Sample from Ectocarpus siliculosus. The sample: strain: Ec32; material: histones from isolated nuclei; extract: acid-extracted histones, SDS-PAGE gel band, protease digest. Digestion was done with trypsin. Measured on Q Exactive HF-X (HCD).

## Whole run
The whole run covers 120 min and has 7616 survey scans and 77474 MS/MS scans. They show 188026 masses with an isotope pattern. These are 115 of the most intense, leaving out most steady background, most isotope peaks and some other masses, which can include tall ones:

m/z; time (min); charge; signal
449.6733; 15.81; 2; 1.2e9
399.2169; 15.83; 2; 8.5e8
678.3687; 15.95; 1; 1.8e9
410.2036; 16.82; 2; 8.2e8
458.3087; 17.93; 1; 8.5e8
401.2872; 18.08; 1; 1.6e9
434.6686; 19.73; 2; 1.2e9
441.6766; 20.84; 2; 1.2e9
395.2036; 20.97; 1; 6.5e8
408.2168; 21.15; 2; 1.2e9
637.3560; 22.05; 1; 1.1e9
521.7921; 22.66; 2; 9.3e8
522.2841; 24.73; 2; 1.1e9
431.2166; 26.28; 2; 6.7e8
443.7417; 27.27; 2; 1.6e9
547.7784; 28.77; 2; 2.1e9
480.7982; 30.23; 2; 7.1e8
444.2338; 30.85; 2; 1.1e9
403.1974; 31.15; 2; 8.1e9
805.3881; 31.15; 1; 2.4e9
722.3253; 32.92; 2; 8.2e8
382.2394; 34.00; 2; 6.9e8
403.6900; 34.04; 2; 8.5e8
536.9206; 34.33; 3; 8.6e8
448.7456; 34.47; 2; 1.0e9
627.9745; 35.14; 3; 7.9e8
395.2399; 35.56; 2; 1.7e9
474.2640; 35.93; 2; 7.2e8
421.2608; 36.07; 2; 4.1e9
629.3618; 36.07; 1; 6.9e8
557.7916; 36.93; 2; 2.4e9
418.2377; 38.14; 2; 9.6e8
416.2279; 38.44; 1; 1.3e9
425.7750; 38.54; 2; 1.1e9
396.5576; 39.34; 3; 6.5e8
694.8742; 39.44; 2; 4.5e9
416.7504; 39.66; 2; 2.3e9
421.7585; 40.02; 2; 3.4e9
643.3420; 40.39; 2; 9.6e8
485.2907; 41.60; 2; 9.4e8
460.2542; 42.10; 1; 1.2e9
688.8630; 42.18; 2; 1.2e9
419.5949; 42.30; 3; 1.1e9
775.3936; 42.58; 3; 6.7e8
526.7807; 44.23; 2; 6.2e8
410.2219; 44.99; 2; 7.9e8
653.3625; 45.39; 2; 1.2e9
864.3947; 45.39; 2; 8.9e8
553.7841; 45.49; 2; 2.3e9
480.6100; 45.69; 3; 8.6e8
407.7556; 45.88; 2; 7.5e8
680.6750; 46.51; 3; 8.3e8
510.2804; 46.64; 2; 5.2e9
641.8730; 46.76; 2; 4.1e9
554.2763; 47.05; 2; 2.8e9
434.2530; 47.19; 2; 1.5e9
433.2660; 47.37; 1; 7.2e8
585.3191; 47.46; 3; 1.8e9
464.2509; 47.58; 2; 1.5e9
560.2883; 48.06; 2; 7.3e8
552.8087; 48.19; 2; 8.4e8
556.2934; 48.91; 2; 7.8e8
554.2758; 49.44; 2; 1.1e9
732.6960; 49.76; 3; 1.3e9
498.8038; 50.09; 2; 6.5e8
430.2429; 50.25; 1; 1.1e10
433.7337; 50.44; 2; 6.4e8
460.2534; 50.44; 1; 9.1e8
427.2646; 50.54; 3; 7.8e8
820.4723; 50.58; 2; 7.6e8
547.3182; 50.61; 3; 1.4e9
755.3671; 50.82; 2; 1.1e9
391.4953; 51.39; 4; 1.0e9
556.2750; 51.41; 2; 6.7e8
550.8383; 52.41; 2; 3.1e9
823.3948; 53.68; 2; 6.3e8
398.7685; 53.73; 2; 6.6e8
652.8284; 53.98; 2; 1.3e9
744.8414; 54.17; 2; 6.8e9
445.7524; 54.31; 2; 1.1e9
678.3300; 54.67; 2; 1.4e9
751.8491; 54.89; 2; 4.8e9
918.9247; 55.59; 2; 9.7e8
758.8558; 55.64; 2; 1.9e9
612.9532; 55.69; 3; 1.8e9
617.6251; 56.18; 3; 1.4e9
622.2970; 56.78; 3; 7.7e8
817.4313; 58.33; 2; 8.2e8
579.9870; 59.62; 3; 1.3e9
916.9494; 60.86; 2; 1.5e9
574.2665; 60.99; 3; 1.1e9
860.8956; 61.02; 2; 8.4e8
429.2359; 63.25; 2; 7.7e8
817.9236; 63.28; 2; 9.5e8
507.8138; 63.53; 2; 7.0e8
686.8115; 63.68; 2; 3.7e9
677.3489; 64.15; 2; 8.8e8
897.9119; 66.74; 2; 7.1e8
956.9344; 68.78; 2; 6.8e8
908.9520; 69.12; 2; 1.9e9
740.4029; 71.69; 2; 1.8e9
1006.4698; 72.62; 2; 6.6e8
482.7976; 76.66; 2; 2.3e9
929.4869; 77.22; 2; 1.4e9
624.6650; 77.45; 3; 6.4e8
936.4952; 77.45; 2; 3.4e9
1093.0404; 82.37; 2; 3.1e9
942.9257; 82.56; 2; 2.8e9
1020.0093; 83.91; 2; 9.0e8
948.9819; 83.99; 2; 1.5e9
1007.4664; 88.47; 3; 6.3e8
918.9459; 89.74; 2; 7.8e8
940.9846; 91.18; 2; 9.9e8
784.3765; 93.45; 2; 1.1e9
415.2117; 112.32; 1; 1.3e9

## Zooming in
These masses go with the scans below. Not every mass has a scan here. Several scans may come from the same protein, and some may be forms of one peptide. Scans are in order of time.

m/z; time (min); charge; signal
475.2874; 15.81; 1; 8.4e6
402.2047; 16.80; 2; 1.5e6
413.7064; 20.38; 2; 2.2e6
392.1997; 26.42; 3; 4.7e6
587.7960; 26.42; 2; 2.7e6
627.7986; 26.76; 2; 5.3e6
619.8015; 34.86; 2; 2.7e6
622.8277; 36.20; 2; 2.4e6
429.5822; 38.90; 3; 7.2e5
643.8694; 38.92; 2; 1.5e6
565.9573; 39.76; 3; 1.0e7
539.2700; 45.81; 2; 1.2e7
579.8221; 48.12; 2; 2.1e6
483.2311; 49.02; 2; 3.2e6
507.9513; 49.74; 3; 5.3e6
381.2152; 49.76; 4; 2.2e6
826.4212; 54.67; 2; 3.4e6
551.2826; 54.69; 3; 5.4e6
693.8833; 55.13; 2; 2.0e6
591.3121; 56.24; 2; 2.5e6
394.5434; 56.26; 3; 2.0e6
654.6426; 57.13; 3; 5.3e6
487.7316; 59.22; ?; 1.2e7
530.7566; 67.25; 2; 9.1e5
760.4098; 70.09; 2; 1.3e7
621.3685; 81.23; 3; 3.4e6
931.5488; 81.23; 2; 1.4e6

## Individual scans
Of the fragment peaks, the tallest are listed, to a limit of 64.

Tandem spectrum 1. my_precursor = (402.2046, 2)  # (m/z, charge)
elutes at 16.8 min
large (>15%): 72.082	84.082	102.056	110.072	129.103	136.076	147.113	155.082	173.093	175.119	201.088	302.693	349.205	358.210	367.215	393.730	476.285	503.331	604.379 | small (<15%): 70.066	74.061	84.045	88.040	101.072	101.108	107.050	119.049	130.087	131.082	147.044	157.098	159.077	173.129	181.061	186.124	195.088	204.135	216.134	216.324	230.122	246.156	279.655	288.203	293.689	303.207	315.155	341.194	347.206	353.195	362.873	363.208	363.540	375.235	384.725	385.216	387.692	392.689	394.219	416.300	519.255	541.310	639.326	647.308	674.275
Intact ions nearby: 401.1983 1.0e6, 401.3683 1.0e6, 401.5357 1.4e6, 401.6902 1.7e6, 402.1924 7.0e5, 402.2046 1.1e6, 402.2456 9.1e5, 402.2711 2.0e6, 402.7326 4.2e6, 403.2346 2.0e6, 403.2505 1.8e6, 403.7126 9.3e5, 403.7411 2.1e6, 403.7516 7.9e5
First choice: GVQGDTAR, probability 70%
Assignments: {"72.08": "imm V", "74.06": "imm T", "84.05": "imm Q-NH3", "88.04": "imm D", "101.07": "imm Q", "129.10": "a2", "157.10": "b2", "175.12": "y1", "246.16": "y2", "315.16": "y6-H2O++", "347.21": "y3", "519.26": "y5", "647.31": "y6"}

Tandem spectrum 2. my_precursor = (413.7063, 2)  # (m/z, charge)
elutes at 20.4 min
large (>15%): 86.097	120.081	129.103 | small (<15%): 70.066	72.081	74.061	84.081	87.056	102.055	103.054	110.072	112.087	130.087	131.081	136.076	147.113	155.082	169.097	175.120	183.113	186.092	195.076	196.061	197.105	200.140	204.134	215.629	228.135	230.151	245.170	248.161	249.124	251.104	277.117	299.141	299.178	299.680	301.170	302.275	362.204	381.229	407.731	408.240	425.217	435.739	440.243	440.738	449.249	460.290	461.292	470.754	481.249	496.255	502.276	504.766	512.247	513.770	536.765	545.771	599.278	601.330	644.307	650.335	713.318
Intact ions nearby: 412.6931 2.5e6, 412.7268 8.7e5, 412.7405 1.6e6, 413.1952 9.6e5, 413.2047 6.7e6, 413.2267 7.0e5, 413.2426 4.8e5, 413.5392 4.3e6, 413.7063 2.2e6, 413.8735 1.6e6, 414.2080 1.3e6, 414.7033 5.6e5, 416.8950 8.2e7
First choice: INSSYSR, probability 90%
Assignments: {"86.10": "imm L/I", "87.06": "imm N", "112.09": "imm R-NH3", "136.08": "imm Y", "175.12": "y1", "200.14": "a2", "228.14": "b2", "425.22": "y3", "512.25": "y4", "599.28": "y5", "713.32": "y6"}

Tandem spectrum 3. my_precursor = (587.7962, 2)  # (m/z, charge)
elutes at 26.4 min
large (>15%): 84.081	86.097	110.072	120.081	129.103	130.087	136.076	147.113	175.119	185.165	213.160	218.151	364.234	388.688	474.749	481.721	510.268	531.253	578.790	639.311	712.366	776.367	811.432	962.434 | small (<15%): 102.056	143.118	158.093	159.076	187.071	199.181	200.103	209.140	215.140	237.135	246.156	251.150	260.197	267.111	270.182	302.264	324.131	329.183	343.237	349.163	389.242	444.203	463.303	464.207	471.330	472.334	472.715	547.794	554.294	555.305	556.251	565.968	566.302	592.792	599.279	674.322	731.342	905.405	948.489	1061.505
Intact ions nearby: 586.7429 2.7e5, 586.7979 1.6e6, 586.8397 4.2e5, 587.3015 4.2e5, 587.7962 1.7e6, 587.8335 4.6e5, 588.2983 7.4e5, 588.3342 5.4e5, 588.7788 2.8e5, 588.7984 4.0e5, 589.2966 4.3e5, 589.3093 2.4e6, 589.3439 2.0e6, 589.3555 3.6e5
First choice: IVGEHESTFR, probability 99%
Assignments: {"86.10": "imm L/I", "102.06": "imm E", "110.07": "imm H", "120.08": "imm F", "158.09": "y1-NH3", "159.08": "int. GE-CO", "175.12": "y1", "185.17": "a2", "187.07": "int. GE", "213.16": "b2", "267.11": "int. EH", "270.18": "b3", "324.13": "int. GEH", "388.69": "y6++", "444.20": "y7-H2O++", "472.72": "y8-H2O++", "481.72": "y8++", "510.27": "y4", "531.25": "y9++", "578.79": "prec-H2O++", "639.31": "y5", "776.37": "y6", "905.41": "y7", "962.43": "y8", "1061.51": "y9"}
Likely interfering peptide: ILHVLHDEAK, 2+, precursor 587.83. Ions: y1 147.11, y2 218.15, b3 364.23, b4 463.30, y5 599.28, y6 712.37, y7 811.43, y8 948.49

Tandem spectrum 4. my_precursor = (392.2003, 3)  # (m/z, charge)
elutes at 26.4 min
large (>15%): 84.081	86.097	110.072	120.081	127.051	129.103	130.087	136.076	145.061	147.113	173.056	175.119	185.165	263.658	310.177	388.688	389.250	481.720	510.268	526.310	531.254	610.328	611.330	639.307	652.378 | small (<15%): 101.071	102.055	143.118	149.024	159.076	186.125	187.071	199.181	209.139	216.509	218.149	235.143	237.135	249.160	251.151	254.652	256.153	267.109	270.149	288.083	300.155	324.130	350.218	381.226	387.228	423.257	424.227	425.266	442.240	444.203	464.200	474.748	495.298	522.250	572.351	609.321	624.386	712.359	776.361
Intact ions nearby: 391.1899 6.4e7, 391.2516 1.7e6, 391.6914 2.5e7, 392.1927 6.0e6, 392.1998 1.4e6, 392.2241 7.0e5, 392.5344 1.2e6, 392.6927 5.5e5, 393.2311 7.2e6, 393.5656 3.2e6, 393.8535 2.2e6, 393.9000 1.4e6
Same neutral mass as scan 3, at another charge and at about the same time. Recurring here: that scan's y1, y4, y5, y6, y6++, y8++ and y9++.
First choice: IVGEHESTFR, probability 99%
Assignments: {"86.10": "imm L/I", "102.06": "imm E", "110.07": "imm H", "120.08": "imm F", "175.12": "y1", "185.17": "a2", "324.13": "int. GEH", "388.69": "y6++", "444.20": "y7-H2O++", "481.72": "y8++", "510.27": "y4", "522.25": "y9-H2O++", "531.25": "y9++", "639.31": "y5", "776.36": "y6"}

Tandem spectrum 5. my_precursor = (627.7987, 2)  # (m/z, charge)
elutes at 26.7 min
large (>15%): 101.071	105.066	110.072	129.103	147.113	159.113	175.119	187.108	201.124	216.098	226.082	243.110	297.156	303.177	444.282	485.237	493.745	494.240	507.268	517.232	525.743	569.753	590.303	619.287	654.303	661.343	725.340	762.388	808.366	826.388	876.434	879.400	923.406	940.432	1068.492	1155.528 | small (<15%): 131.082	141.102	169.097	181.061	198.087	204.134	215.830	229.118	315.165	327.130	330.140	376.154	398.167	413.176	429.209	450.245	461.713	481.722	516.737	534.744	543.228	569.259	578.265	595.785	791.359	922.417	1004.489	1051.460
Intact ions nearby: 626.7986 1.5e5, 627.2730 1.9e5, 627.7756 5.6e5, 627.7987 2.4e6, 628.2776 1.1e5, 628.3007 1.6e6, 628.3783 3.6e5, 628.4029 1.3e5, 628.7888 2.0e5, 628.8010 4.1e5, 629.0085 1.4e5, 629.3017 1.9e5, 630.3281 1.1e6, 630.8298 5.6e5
First choice: VSQNTAM[Oxidation]GFQR, probability 99%
Assignments: {"101.07": "imm Q", "159.11": "a2", "169.10": "b2-H2O", "175.12": "y1", "187.11": "b2", "198.09": "int. SQ-H2O", "216.10": "int. SQ", "243.11": "int. QN", "297.16": "b3-H2O", "303.18": "y2", "315.17": "b3", "330.14": "int. SQN", "429.21": "b4", "450.25": "y3", "461.71": "y8-H2O++", "507.27": "y4", "525.74": "y9-H2O++", "534.74": "y9++", "569.26": "y10-H2O++", "569.75": "y10-NH3++", "578.27": "y10++", "590.30": "y5-CH4SO", "619.29": "prec-NH3++", "654.30": "y5", "661.34": "y6-CH4SO", "725.34": "y6", "762.39": "y7-CH4SO", "826.39": "y7", "876.43": "y8-CH4SO", "922.42": "y8-H2O", "923.41": "y8-NH3", "940.43": "y8", "1004.49": "y9-CH4SO", "1051.46": "y9-NH3", "1068.49": "y9", "1155.53": "y10"}

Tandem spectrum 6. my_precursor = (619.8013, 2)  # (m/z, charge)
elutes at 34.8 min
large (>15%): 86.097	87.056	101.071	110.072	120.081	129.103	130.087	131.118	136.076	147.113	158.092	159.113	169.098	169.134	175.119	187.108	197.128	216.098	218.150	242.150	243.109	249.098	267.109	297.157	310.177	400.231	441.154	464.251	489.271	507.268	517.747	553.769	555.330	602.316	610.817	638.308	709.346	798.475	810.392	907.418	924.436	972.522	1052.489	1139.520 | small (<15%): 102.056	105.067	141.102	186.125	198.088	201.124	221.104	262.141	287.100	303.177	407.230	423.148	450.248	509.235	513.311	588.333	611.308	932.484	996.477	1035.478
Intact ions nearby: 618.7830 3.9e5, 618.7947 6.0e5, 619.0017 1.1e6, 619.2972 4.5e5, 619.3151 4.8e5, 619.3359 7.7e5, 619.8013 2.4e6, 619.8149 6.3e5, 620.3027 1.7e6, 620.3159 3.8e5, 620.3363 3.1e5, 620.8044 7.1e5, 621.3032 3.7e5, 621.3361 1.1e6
Relative to scan 5, this peptide measures about 15.99 Da lighter. The peaks in common include scan 5's b2, y1, y2, y3 and y4. Shifted by that mass: that scan's y5 to 638.31, y6 to 709.35, y7 to 810.39, y8 to 924.44, y9 to 1052.49.
First choice: VSQNTAMGFQR, probability 99%
Assignments: {"87.06": "imm N", "101.07": "imm Q", "120.08": "imm F", "158.09": "y1-NH3", "159.11": "a2", "169.10": "b2-H2O", "175.12": "y1", "187.11": "b2", "297.16": "b3-H2O", "303.18": "y2", "450.25": "y3", "507.27": "y4", "517.75": "y9-H2O++", "638.31": "y5", "709.35": "y6", "810.39": "y7", "907.42": "y8-NH3", "924.44": "y8", "1035.48": "y9-NH3", "1052.49": "y9", "1139.52": "y10"}

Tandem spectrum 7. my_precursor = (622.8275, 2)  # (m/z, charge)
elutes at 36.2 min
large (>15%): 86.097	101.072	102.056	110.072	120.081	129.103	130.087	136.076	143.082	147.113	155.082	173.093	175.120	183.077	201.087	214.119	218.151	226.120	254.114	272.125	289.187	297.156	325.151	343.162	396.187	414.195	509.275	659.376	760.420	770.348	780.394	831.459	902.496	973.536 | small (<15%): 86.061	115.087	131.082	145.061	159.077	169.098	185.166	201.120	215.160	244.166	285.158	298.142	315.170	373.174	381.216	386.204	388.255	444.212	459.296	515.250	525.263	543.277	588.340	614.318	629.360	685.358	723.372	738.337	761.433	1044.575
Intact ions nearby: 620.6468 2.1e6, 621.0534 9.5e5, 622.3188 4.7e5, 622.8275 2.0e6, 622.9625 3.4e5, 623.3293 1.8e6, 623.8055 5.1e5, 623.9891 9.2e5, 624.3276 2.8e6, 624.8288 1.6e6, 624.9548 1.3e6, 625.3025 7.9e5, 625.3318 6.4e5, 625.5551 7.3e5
First choice: EAAAAATAEAVAAK, probability 99%
Assignments: {"102.06": "a1", "115.09": "int. AA-CO", "129.10": "y1-H2O", "130.09": "y1-NH3", "143.08": "int. AA", "147.11": "y1", "173.09": "a2", "183.08": "b2-H2O", "201.09": "b2", "214.12": "int. AAA", "218.15": "y2", "254.11": "b3-H2O", "272.13": "b3", "285.16": "int. AAAA", "289.19": "y3", "325.15": "b4-H2O", "343.16": "b4", "373.17": "int. ATAE", "386.20": "a5", "388.26": "y4", "396.19": "b5-H2O", "414.20": "b5", "459.30": "y5", "588.34": "y6", "614.32": "prec-NH3++", "659.38": "y7", "760.42": "y8", "831.46": "y9", "902.50": "y10", "973.54": "y11", "1044.58": "y12"}

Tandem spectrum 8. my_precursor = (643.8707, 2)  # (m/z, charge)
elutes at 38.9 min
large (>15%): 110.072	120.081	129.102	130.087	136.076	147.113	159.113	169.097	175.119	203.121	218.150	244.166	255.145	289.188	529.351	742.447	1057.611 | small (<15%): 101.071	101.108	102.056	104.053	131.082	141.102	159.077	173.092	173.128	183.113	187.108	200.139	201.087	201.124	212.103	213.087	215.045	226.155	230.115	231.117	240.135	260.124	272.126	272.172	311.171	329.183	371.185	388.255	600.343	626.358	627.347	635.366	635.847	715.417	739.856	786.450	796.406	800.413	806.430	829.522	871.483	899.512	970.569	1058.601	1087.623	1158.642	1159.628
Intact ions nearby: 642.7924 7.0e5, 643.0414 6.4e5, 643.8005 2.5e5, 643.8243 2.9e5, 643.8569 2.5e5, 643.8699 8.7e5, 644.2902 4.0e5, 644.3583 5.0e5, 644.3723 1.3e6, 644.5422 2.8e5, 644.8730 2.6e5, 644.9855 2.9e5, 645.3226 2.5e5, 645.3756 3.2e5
First choice: KAEEALASVVAAK, probability 99%
Assignments: {"101.11": "a1", "102.06": "imm E", "129.10": "y1-H2O", "130.09": "y1-NH3", "147.11": "y1", "183.11": "b2-NH3", "200.14": "b2", "201.12": "y2-NH3", "218.15": "y2", "289.19": "y3", "311.17": "b3-H2O", "329.18": "b3", "388.26": "y4", "635.37": "prec-NH3++", "800.41": "b8", "829.52": "y9", "1158.64": "y12"}

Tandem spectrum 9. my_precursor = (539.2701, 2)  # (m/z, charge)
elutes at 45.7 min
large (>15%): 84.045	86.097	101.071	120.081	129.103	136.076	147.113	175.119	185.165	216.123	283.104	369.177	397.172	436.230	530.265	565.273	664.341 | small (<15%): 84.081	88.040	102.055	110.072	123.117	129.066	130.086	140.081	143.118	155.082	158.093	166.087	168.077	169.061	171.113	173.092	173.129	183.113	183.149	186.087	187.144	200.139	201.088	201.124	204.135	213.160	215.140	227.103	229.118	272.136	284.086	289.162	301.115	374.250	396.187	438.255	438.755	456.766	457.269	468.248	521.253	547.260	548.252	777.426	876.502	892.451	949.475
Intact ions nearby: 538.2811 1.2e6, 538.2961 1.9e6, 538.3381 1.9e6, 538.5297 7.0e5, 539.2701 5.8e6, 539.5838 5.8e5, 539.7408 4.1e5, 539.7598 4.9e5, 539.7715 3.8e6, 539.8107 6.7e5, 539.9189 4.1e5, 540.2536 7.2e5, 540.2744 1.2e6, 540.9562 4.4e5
First choice: QGDLVEFNR, probability 99%
Assignments: {"84.05": "imm E-H2O", "86.10": "imm L/I", "88.04": "imm D", "101.07": "a1", "102.06": "imm E", "120.08": "imm F", "158.09": "a2", "168.08": "b2-H2O", "169.06": "b2-NH3", "175.12": "y1", "185.17": "int. LV-CO", "186.09": "b2", "201.12": "int. DL-CO", "213.16": "int. LV", "229.12": "int. DL", "272.14": "y2-NH3", "283.10": "b3-H2O", "284.09": "b3-NH3", "289.16": "y2", "301.12": "b3", "396.19": "b4-H2O", "397.17": "b4-NH3", "436.23": "y3", "530.27": "prec-H2O++", "547.26": "y4-H2O", "565.27": "y4", "664.34": "y5", "777.43": "y6", "892.45": "y7", "949.48": "y8"}

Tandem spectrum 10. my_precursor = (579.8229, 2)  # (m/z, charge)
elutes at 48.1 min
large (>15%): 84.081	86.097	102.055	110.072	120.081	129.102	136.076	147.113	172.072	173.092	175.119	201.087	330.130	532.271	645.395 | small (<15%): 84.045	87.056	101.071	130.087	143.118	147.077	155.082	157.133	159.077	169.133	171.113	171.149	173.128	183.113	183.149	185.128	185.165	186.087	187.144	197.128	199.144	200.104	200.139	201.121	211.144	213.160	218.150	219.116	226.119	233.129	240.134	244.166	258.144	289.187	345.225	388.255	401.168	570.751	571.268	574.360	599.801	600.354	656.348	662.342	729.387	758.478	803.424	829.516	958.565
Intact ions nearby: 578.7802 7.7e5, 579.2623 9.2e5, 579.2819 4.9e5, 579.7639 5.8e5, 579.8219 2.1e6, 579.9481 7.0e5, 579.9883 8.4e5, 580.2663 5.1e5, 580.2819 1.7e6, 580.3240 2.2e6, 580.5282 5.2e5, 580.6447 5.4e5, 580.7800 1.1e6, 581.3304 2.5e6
Compared with scan 8, the neutral mass is about 128.10 Da lighter. The peaks in common include scan 8's y1, y2, y3, y4 and y9. Moved by the same mass: that scan's b3 to 201.09 (b2 here).
First choice: AEEALASVVAAK, probability 99%
Assignments: {"84.05": "imm E-H2O", "84.08": "imm K-NH3", "86.10": "imm L/I", "102.06": "imm E", "129.10": "y1-H2O", "130.09": "y1-NH3", "147.11": "y1", "173.09": "a2", "200.14": "y2-H2O", "201.09": "b2", "201.12": "y2-NH3", "218.15": "y2", "240.13": "int. ASV-H2O", "258.14": "int. ASV", "289.19": "y3", "330.13": "b3", "388.26": "y4", "401.17": "b4", "574.36": "y6", "645.40": "y7", "758.48": "y8", "829.52": "y9", "958.57": "y10"}

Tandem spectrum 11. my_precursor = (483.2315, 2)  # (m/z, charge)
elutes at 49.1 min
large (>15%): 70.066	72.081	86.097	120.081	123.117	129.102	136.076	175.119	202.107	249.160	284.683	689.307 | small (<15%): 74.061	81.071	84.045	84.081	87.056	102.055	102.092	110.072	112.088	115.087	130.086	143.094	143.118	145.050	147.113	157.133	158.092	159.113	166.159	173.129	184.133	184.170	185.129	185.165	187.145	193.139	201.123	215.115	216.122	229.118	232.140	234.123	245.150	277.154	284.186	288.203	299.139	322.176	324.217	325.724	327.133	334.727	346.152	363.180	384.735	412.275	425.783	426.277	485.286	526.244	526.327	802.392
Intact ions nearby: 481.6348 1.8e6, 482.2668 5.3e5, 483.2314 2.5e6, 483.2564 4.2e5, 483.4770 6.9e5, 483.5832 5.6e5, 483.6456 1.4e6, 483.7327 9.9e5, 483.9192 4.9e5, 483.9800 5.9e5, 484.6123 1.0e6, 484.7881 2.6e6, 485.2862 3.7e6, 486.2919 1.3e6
First choice: YLYYMGR, probability 99%
Assignments: {"86.10": "imm L/I", "112.09": "imm R-NH3", "136.08": "imm Y", "158.09": "y1-NH3", "175.12": "y1", "215.12": "y2-NH3", "232.14": "y2", "249.16": "a2", "277.15": "b2", "299.14": "int. YY-CO", "327.13": "int. YY", "346.15": "y3-NH3", "363.18": "y3", "526.24": "y4", "689.31": "y5", "802.39": "y6"}

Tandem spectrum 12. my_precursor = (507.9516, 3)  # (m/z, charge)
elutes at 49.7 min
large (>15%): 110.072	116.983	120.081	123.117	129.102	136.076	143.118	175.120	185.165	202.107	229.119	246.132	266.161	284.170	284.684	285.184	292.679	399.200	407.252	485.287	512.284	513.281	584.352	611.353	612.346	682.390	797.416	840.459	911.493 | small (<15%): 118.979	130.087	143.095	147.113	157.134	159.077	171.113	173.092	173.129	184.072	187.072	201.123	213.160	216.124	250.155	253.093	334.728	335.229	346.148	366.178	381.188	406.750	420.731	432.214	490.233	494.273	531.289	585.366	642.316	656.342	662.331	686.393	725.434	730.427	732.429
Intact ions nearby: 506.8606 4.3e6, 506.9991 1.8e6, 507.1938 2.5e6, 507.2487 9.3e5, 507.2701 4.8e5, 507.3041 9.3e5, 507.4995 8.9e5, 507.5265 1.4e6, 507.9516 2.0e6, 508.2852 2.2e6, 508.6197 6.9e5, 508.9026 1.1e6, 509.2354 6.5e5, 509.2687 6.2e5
First choice: AIRDGVIDAVIDHK, probability 99%
Assignments: {"110.07": "imm H", "129.10": "y1-H2O", "130.09": "y1-NH3", "147.11": "y1", "157.13": "a2", "266.16": "y2-H2O", "284.17": "y2", "366.18": "int. IDH", "381.19": "y3-H2O", "399.20": "y3", "420.73": "b8++", "485.29": "a5", "494.27": "y4-H2O", "512.28": "y4", "513.28": "b5", "584.35": "a6", "611.35": "y5", "612.35": "b6", "682.39": "y6", "725.43": "b7", "797.42": "y7", "840.46": "b8", "911.49": "b9"}

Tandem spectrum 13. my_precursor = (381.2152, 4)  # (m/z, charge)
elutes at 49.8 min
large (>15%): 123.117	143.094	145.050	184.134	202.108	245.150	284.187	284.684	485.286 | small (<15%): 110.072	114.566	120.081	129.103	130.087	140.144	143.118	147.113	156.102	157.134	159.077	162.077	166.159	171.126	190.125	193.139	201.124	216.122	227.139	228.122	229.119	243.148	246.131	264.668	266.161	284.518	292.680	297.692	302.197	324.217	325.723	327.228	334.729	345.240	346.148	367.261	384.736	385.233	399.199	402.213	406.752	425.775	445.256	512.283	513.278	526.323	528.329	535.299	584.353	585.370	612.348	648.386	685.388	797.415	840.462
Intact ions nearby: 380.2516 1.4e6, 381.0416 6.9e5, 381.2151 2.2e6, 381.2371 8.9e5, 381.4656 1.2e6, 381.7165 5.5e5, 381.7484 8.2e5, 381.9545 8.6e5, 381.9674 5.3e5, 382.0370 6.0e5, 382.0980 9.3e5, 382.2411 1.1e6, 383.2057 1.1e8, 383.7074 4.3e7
The same neutral mass as scan 12, in a different charge state and at about the same time. The peaks in common include that scan's b5, b6, b8, y1, y3, y4 and y7.
First choice: AIRDGVIDAVIDHK, probability 90%
Assignments: {"110.07": "imm H", "129.10": "y1-H2O", "130.09": "y1-NH3", "147.11": "y1", "157.13": "a2", "266.16": "y2-H2O", "399.20": "y3", "485.29": "a5", "512.28": "y4", "513.28": "b5", "584.35": "a6", "612.35": "b6", "797.42": "y7", "840.46": "b8"}

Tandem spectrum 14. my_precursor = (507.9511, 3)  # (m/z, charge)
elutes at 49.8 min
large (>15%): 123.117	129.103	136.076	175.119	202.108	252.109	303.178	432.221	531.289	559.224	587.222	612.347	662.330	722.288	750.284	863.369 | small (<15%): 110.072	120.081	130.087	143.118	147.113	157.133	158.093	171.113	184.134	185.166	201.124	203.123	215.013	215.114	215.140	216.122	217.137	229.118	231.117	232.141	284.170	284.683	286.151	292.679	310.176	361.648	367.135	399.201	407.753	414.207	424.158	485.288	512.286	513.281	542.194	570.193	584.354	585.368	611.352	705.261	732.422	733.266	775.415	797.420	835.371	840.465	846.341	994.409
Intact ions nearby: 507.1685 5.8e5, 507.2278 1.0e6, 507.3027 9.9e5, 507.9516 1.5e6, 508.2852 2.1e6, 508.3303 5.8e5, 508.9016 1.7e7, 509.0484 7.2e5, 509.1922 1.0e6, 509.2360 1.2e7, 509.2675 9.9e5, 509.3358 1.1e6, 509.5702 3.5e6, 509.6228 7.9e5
The same neutral mass as scan 13, in a different charge state and at about the same time. Recurring here: that scan's b5, b6, b8, y1, y3, y4 and y7.
First choice: AIRDGVIDAVIDHK, probability 90%
Assignments: {"110.07": "imm H", "129.10": "y1-H2O", "130.09": "y1-NH3", "147.11": "y1", "157.13": "a2", "284.17": "y2", "399.20": "y3", "485.29": "a5", "512.29": "y4", "513.28": "b5", "584.35": "a6", "611.35": "y5", "612.35": "b6", "797.42": "y7", "840.47": "b8"}
Likely interfering peptide: NHDGYYLMVEAGR, 3+, precursor 508.90. Ions: y1 175.12, y2 232.14, b2 252.11, y3 303.18, b3 367.14, b4 424.16, y4 432.22, y5 531.29, b5 587.22, y6 662.33, b6 750.28, y7 775.42, b7 863.37, b8 994.41

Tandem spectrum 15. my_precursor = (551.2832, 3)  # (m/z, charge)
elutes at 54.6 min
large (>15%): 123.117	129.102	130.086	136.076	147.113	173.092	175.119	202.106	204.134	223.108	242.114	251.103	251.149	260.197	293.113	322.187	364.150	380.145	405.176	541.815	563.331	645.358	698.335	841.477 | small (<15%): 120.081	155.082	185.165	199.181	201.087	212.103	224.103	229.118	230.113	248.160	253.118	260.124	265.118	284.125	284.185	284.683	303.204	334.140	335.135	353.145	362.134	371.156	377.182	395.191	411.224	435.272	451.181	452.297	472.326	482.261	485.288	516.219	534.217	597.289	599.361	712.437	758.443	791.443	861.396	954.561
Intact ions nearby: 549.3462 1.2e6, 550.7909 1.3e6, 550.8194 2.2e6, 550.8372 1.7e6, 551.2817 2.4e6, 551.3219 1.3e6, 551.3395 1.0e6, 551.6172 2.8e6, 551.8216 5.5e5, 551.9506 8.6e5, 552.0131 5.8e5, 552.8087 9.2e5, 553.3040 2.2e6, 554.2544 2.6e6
First choice: IHALQLDYTDAYTK, probability 99%
Assignments: {"129.10": "y1-H2O", "130.09": "y1-NH3", "136.08": "imm Y", "147.11": "y1", "248.16": "y2", "251.15": "b2", "322.19": "b3", "362.13": "int. DYT-H2O", "380.15": "int. DYT", "411.22": "y3", "435.27": "b4", "451.18": "int. YTDA", "482.26": "y4", "563.33": "b5", "597.29": "y5", "698.34": "y6", "791.44": "b7", "861.40": "y7"}

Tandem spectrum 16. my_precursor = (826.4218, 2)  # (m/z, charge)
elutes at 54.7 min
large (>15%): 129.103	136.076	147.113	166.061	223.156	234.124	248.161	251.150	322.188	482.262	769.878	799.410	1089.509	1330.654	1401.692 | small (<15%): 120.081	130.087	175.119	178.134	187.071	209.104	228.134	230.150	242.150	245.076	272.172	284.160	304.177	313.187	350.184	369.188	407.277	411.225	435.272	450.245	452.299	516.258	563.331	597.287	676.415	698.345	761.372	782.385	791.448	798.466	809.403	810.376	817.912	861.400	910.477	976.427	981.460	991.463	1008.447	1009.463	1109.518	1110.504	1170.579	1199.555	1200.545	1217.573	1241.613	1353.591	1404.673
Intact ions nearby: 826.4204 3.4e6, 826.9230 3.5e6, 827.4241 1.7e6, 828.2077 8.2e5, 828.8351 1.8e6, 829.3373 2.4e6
The same neutral mass as scan 15, in a different charge state and at about the same time. The peaks in common include that scan's b5, b7, y1, y2, y3, y4, y5 and y7.
First choice: IHALQLDYTDAYTK, probability 99%
Assignments: {"129.10": "y1-H2O", "130.09": "y1-NH3", "136.08": "imm Y", "147.11": "y1", "187.07": "int. DA", "209.10": "int. HA", "223.16": "a2", "230.15": "y2-H2O", "242.15": "int. LQ", "248.16": "y2", "251.15": "b2", "304.18": "b3-H2O", "313.19": "int. ALQ", "322.19": "b3", "407.28": "a4", "411.23": "y3", "435.27": "b4", "450.25": "int. HALQ", "482.26": "y4", "563.33": "b5", "597.29": "y5", "676.42": "b6", "761.37": "y13-NH3++", "769.88": "y13++", "791.45": "b7", "817.91": "prec-NH3++", "861.40": "y7", "976.43": "y8", "1089.51": "y9", "1170.58": "b10", "1199.56": "y10-H2O", "1200.55": "y10-NH3", "1217.57": "y10", "1241.61": "b11", "1330.65": "y11", "1401.69": "y12", "1404.67": "b12"}

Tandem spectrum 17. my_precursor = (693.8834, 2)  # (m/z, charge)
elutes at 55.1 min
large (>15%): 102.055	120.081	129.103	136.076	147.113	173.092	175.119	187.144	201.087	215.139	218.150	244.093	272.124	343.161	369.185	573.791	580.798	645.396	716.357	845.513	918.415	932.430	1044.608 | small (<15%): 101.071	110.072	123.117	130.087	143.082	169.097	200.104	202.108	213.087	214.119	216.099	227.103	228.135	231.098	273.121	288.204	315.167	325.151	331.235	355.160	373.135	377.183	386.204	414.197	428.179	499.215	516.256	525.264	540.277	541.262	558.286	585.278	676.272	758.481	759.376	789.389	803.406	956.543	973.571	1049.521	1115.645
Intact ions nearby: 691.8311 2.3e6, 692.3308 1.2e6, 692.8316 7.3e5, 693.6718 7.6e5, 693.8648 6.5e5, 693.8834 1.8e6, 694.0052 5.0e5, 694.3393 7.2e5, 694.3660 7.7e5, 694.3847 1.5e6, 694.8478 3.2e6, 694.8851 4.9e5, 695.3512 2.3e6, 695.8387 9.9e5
First choice: EAAAAATAEAVAAK[Methyl]K, probability 25%; alternatively EAAAAATAE[Methyl]AVAAKK, probability 10%
Assignments, taking the likeliest candidate: {"102.06": "a1", "129.10": "y1-H2O", "130.09": "y1-NH3", "147.11": "y1", "173.09": "a2", "201.09": "b2", "214.12": "int. AAA", "272.12": "b3", "315.17": "a4", "325.15": "b4-H2O", "343.16": "b4", "386.20": "a5", "414.20": "b5", "956.54": "y10-NH3", "973.57": "y10", "1044.61": "y11", "1115.65": "y12"}

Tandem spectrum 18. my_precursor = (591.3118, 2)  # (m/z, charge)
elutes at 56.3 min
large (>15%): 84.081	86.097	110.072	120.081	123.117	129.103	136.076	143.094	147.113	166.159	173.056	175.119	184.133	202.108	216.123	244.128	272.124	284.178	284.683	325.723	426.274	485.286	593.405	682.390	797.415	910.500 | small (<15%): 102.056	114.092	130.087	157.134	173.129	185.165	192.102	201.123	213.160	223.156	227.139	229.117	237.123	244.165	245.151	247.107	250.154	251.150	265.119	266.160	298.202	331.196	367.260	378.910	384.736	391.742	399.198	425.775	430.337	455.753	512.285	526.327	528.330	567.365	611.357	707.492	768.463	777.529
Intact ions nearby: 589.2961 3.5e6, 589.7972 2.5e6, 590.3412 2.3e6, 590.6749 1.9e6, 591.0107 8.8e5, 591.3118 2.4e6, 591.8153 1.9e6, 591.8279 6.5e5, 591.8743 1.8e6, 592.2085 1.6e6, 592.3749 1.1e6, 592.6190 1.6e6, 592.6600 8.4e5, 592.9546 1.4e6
Against scan 14, this peptide measures about 340.22 Da lighter. Shared peaks include that scan's y1, y3, y4, y5 and y7. Moved by the same mass: that scan's b5 to 173.06 (b2 here), b6 to 272.12 (b3 here).
First choice: DGVIDAVIDHK, probability 99%
Assignments: {"84.08": "imm K-NH3", "86.10": "imm L/I", "110.07": "imm H", "129.10": "y1-H2O", "130.09": "y1-NH3", "147.11": "y1", "173.06": "b2", "244.13": "a3", "266.16": "y2-H2O", "272.12": "b3", "399.20": "y3", "455.75": "y8++", "512.29": "y4", "611.36": "y5", "682.39": "y6", "797.42": "y7", "910.50": "y8"}

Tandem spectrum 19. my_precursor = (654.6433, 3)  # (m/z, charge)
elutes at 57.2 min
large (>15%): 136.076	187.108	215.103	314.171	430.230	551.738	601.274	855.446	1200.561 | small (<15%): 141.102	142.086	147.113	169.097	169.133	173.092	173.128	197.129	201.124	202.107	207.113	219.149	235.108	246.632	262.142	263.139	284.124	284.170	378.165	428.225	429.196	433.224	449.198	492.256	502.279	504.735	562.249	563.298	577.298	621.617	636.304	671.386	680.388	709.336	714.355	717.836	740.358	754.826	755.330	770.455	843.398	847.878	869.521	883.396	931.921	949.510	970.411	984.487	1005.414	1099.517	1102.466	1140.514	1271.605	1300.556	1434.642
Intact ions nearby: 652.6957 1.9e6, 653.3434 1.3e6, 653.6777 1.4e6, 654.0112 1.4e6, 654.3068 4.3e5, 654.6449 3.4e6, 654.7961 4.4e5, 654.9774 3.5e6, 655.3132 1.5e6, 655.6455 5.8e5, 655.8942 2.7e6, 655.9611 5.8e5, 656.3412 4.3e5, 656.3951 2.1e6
First choice: DVVDVYATDEPQQAFHK, probability 99%
Assignments: {"136.08": "imm Y", "147.11": "y1", "173.09": "int. AT", "187.11": "a2", "207.11": "int. YA-CO", "215.10": "b2", "235.11": "int. YA", "263.14": "int. VY", "284.17": "y2", "314.17": "b3", "378.17": "int. DVY", "428.23": "y7++", "429.20": "b4", "502.28": "y4", "636.30": "y11++", "709.34": "int. PQQAFH", "717.84": "y12++", "855.45": "y7", "984.49": "y8", "1099.52": "y9", "1200.56": "y10", "1271.61": "y11"}

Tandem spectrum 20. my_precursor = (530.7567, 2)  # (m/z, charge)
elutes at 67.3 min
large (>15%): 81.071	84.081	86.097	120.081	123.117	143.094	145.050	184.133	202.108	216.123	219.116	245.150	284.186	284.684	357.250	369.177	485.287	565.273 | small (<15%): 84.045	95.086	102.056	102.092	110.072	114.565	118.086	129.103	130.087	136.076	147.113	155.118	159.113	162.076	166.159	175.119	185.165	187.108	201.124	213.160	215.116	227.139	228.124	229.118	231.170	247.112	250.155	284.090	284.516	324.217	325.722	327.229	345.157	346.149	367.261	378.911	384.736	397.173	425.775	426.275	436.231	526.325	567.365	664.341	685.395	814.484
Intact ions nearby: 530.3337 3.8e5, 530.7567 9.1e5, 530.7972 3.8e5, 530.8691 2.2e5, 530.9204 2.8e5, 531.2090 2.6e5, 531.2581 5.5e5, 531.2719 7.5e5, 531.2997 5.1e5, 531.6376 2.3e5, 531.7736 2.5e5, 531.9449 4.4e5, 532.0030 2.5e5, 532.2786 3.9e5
Against scan 9, the neutral mass is about 17.03 Da lighter. The peaks in common include scan 9's y1, y3, y4 and y5. Shifted by that mass: that scan's b3 to 284.09.
First choice: [Gln->pyro-Glu]-QGDLVEFNR, probability 99%
Assignments: {"84.05": "a1", "86.10": "imm L/I", "102.06": "imm E", "120.08": "imm F", "175.12": "y1", "284.09": "b3", "369.18": "a4", "397.17": "b4", "436.23": "y3", "565.27": "y4", "664.34": "y5"}

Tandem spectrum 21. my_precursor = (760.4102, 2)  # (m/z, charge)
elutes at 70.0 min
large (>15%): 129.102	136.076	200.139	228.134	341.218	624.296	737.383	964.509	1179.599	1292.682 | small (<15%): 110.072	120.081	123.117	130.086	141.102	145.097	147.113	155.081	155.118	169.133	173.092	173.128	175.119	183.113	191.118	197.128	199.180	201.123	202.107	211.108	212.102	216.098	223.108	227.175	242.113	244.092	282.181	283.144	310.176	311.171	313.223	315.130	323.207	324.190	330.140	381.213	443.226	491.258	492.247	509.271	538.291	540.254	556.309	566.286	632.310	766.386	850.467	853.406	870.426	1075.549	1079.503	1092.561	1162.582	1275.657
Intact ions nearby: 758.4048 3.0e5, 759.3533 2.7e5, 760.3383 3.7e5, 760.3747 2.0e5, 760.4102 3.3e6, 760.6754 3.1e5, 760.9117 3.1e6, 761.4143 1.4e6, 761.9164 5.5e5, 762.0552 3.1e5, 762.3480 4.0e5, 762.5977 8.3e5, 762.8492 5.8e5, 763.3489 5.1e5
First choice: NLLSQNLLDQAYK, probability 99%
Assignments: {"129.10": "y1-H2O", "130.09": "y1-NH3", "136.08": "imm Y", "147.11": "y1", "173.13": "int. LS-CO", "183.11": "int. LS-H2O", "199.18": "int. LL-CO", "200.14": "a2", "201.12": "int. LS", "211.11": "b2-NH3", "216.10": "int. SQ", "227.18": "int. LL", "228.13": "b2", "244.09": "int. DQ", "310.18": "y2", "313.22": "a3", "315.13": "int. DQA", "323.21": "b3-H2O", "324.19": "b3-NH3", "330.14": "int. SQN", "341.22": "b3", "381.21": "y3", "443.23": "int. LSQN", "491.26": "y4-H2O", "492.25": "y4-NH3", "509.27": "y4", "556.31": "b5", "624.30": "y5", "737.38": "y6", "850.47": "y7", "964.51": "y8", "1075.55": "y9-NH3", "1092.56": "y9", "1162.58": "y10-NH3", "1179.60": "y10", "1275.66": "y11-NH3", "1292.68": "y11"}

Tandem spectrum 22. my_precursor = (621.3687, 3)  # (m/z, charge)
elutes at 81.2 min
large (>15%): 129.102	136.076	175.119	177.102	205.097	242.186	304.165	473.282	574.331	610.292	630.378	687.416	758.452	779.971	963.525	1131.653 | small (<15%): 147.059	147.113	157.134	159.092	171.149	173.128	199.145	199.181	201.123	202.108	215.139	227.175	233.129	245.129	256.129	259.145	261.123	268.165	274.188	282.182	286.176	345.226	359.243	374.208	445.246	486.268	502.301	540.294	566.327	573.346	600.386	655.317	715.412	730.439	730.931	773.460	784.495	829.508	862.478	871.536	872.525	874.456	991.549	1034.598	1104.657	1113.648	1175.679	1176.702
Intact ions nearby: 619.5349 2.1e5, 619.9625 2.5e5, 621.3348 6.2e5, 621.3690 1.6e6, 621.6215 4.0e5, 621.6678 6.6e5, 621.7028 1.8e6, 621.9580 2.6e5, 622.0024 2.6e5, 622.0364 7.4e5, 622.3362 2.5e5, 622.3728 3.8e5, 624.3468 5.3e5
First choice: GFVVSLKPYLALTQAVR, probability 99%
Assignments: {"136.08": "imm Y", "171.15": "int. VV-CO", "173.13": "int. SL-CO", "175.12": "y1", "177.10": "a2", "199.15": "int. VV", "201.12": "int. SL", "205.10": "b2", "215.14": "int. LT", "233.13": "int. PY-CO", "242.19": "int. LK", "261.12": "int. PY", "268.17": "int. VVS-H2O", "274.19": "y2", "286.18": "int. VVS", "304.17": "b3", "345.23": "y3", "374.21": "int. PYL", "445.25": "int. PYLA", "473.28": "y4", "502.30": "int. LKPY", "566.33": "y10++", "574.33": "y5", "630.38": "y11++", "687.42": "y6", "730.44": "y13++", "758.45": "y7", "779.97": "y14++", "829.51": "y15++", "871.54": "y8", "1034.60": "y9", "1104.66": "b10", "1113.65": "y10-H2O", "1131.65": "y10", "1175.68": "b11"}

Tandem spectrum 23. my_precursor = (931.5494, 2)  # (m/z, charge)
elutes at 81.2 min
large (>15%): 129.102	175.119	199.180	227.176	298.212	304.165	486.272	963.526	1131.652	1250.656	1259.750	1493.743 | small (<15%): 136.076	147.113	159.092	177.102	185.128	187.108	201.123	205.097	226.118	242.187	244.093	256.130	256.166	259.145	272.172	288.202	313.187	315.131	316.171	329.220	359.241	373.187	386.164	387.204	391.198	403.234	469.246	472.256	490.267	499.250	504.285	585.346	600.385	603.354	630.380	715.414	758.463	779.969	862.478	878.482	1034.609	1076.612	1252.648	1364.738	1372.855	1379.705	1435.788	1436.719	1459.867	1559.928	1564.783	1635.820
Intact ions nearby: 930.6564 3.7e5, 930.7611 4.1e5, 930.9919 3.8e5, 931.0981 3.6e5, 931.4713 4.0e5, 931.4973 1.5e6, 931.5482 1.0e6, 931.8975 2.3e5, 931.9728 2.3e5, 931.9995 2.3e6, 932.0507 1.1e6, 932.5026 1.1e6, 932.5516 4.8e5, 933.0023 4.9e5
The same neutral mass as scan 22, in a different charge state and at about the same time. Recurring here: that scan's b2, b3, y1, y7, y9, y10, y11++ and y14++.
First choice: GFVVSLKPYLALTQAVR, probability 99%
Assignments: {"136.08": "imm Y", "175.12": "y1", "177.10": "a2", "185.13": "int. LA", "187.11": "int. VS", "201.12": "int. SL", "205.10": "b2", "242.19": "int. LK", "298.21": "int. LAL", "304.17": "b3", "329.22": "int. SLK", "403.23": "b4", "472.26": "b5-H2O", "490.27": "b5", "585.35": "b6-H2O", "603.35": "b6", "630.38": "y11++", "758.46": "y7", "779.97": "y14++", "1034.61": "y9", "1131.65": "y10", "1259.75": "y11", "1372.86": "y12", "1459.87": "y13"}

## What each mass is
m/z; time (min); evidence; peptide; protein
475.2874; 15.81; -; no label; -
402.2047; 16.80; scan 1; GVQGDTAR (uncertain); PCI domain-containing protein (D7G271), if the peptide is right
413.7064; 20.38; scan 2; INSSYSR; PCI domain-containing protein (D7G271)
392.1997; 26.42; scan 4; IVGEHESTFR; PCI domain-containing protein (D7G271)
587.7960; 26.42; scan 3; IVGEHESTFR; PCI domain-containing protein (D7G271)
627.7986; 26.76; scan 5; VSQNTAM[Oxidation]GFQR; PCI domain-containing protein (D7G271)
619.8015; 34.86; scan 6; VSQNTAMGFQR; PCI domain-containing protein (D7G271)
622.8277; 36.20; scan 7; EAAAAATAEAVAAK; PCI domain-containing protein (D7G271)
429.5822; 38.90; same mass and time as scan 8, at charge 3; KAEEALASVVAAK; PCI domain-containing protein (D7G271)
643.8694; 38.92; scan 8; KAEEALASVVAAK; PCI domain-containing protein (D7G271)
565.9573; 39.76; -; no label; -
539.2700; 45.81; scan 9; QGDLVEFNR; PCI domain-containing protein (D7G271)
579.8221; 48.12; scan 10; AEEALASVVAAK; PCI domain-containing protein (D7G271)
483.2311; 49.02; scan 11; YLYYMGR; PCI domain-containing protein (D7G271)
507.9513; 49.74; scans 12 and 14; AIRDGVIDAVIDHK; PCI domain-containing protein (D7G271)
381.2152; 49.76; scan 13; AIRDGVIDAVIDHK; PCI domain-containing protein (D7G271)
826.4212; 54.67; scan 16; IHALQLDYTDAYTK; PCI domain-containing protein (D7G271)
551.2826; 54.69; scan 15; IHALQLDYTDAYTK; PCI domain-containing protein (D7G271)
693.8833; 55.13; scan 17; EAAAAATAEAVAAK[Methyl]K (only a guess); PCI domain-containing protein (D7G271), if the peptide is right
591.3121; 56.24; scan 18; DGVIDAVIDHK; PCI domain-containing protein (D7G271)
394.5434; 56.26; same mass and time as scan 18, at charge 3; DGVIDAVIDHK; PCI domain-containing protein (D7G271)
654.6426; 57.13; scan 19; DVVDVYATDEPQQAFHK; PCI domain-containing protein (D7G271)
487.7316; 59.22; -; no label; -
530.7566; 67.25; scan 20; [Gln->pyro-Glu]-QGDLVEFNR; PCI domain-containing protein (D7G271)
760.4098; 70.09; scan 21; NLLSQNLLDQAYK; PCI domain-containing protein (D7G271)
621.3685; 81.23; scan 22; GFVVSLKPYLALTQAVR; PCI domain-containing protein (D7G271)
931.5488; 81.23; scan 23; GFVVSLKPYLALTQAVR; PCI domain-containing protein (D7G271)

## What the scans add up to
- Scans 2, 3, 4, 5, 6, 7, 8, 9, 10, 11, 12, 13, 14, 15, 16, 18, 19, 20, 21, 22 and 23: 14 peptides of PCI domain-containing protein (Esi_0047_0017, D7G271). These scans cover residues 123-149, 202-214, 233-253, 261-271, 297-332, 355-361, 386-399 and 407-423 of its 481 residues. Scans 1 and 17 may belong here too.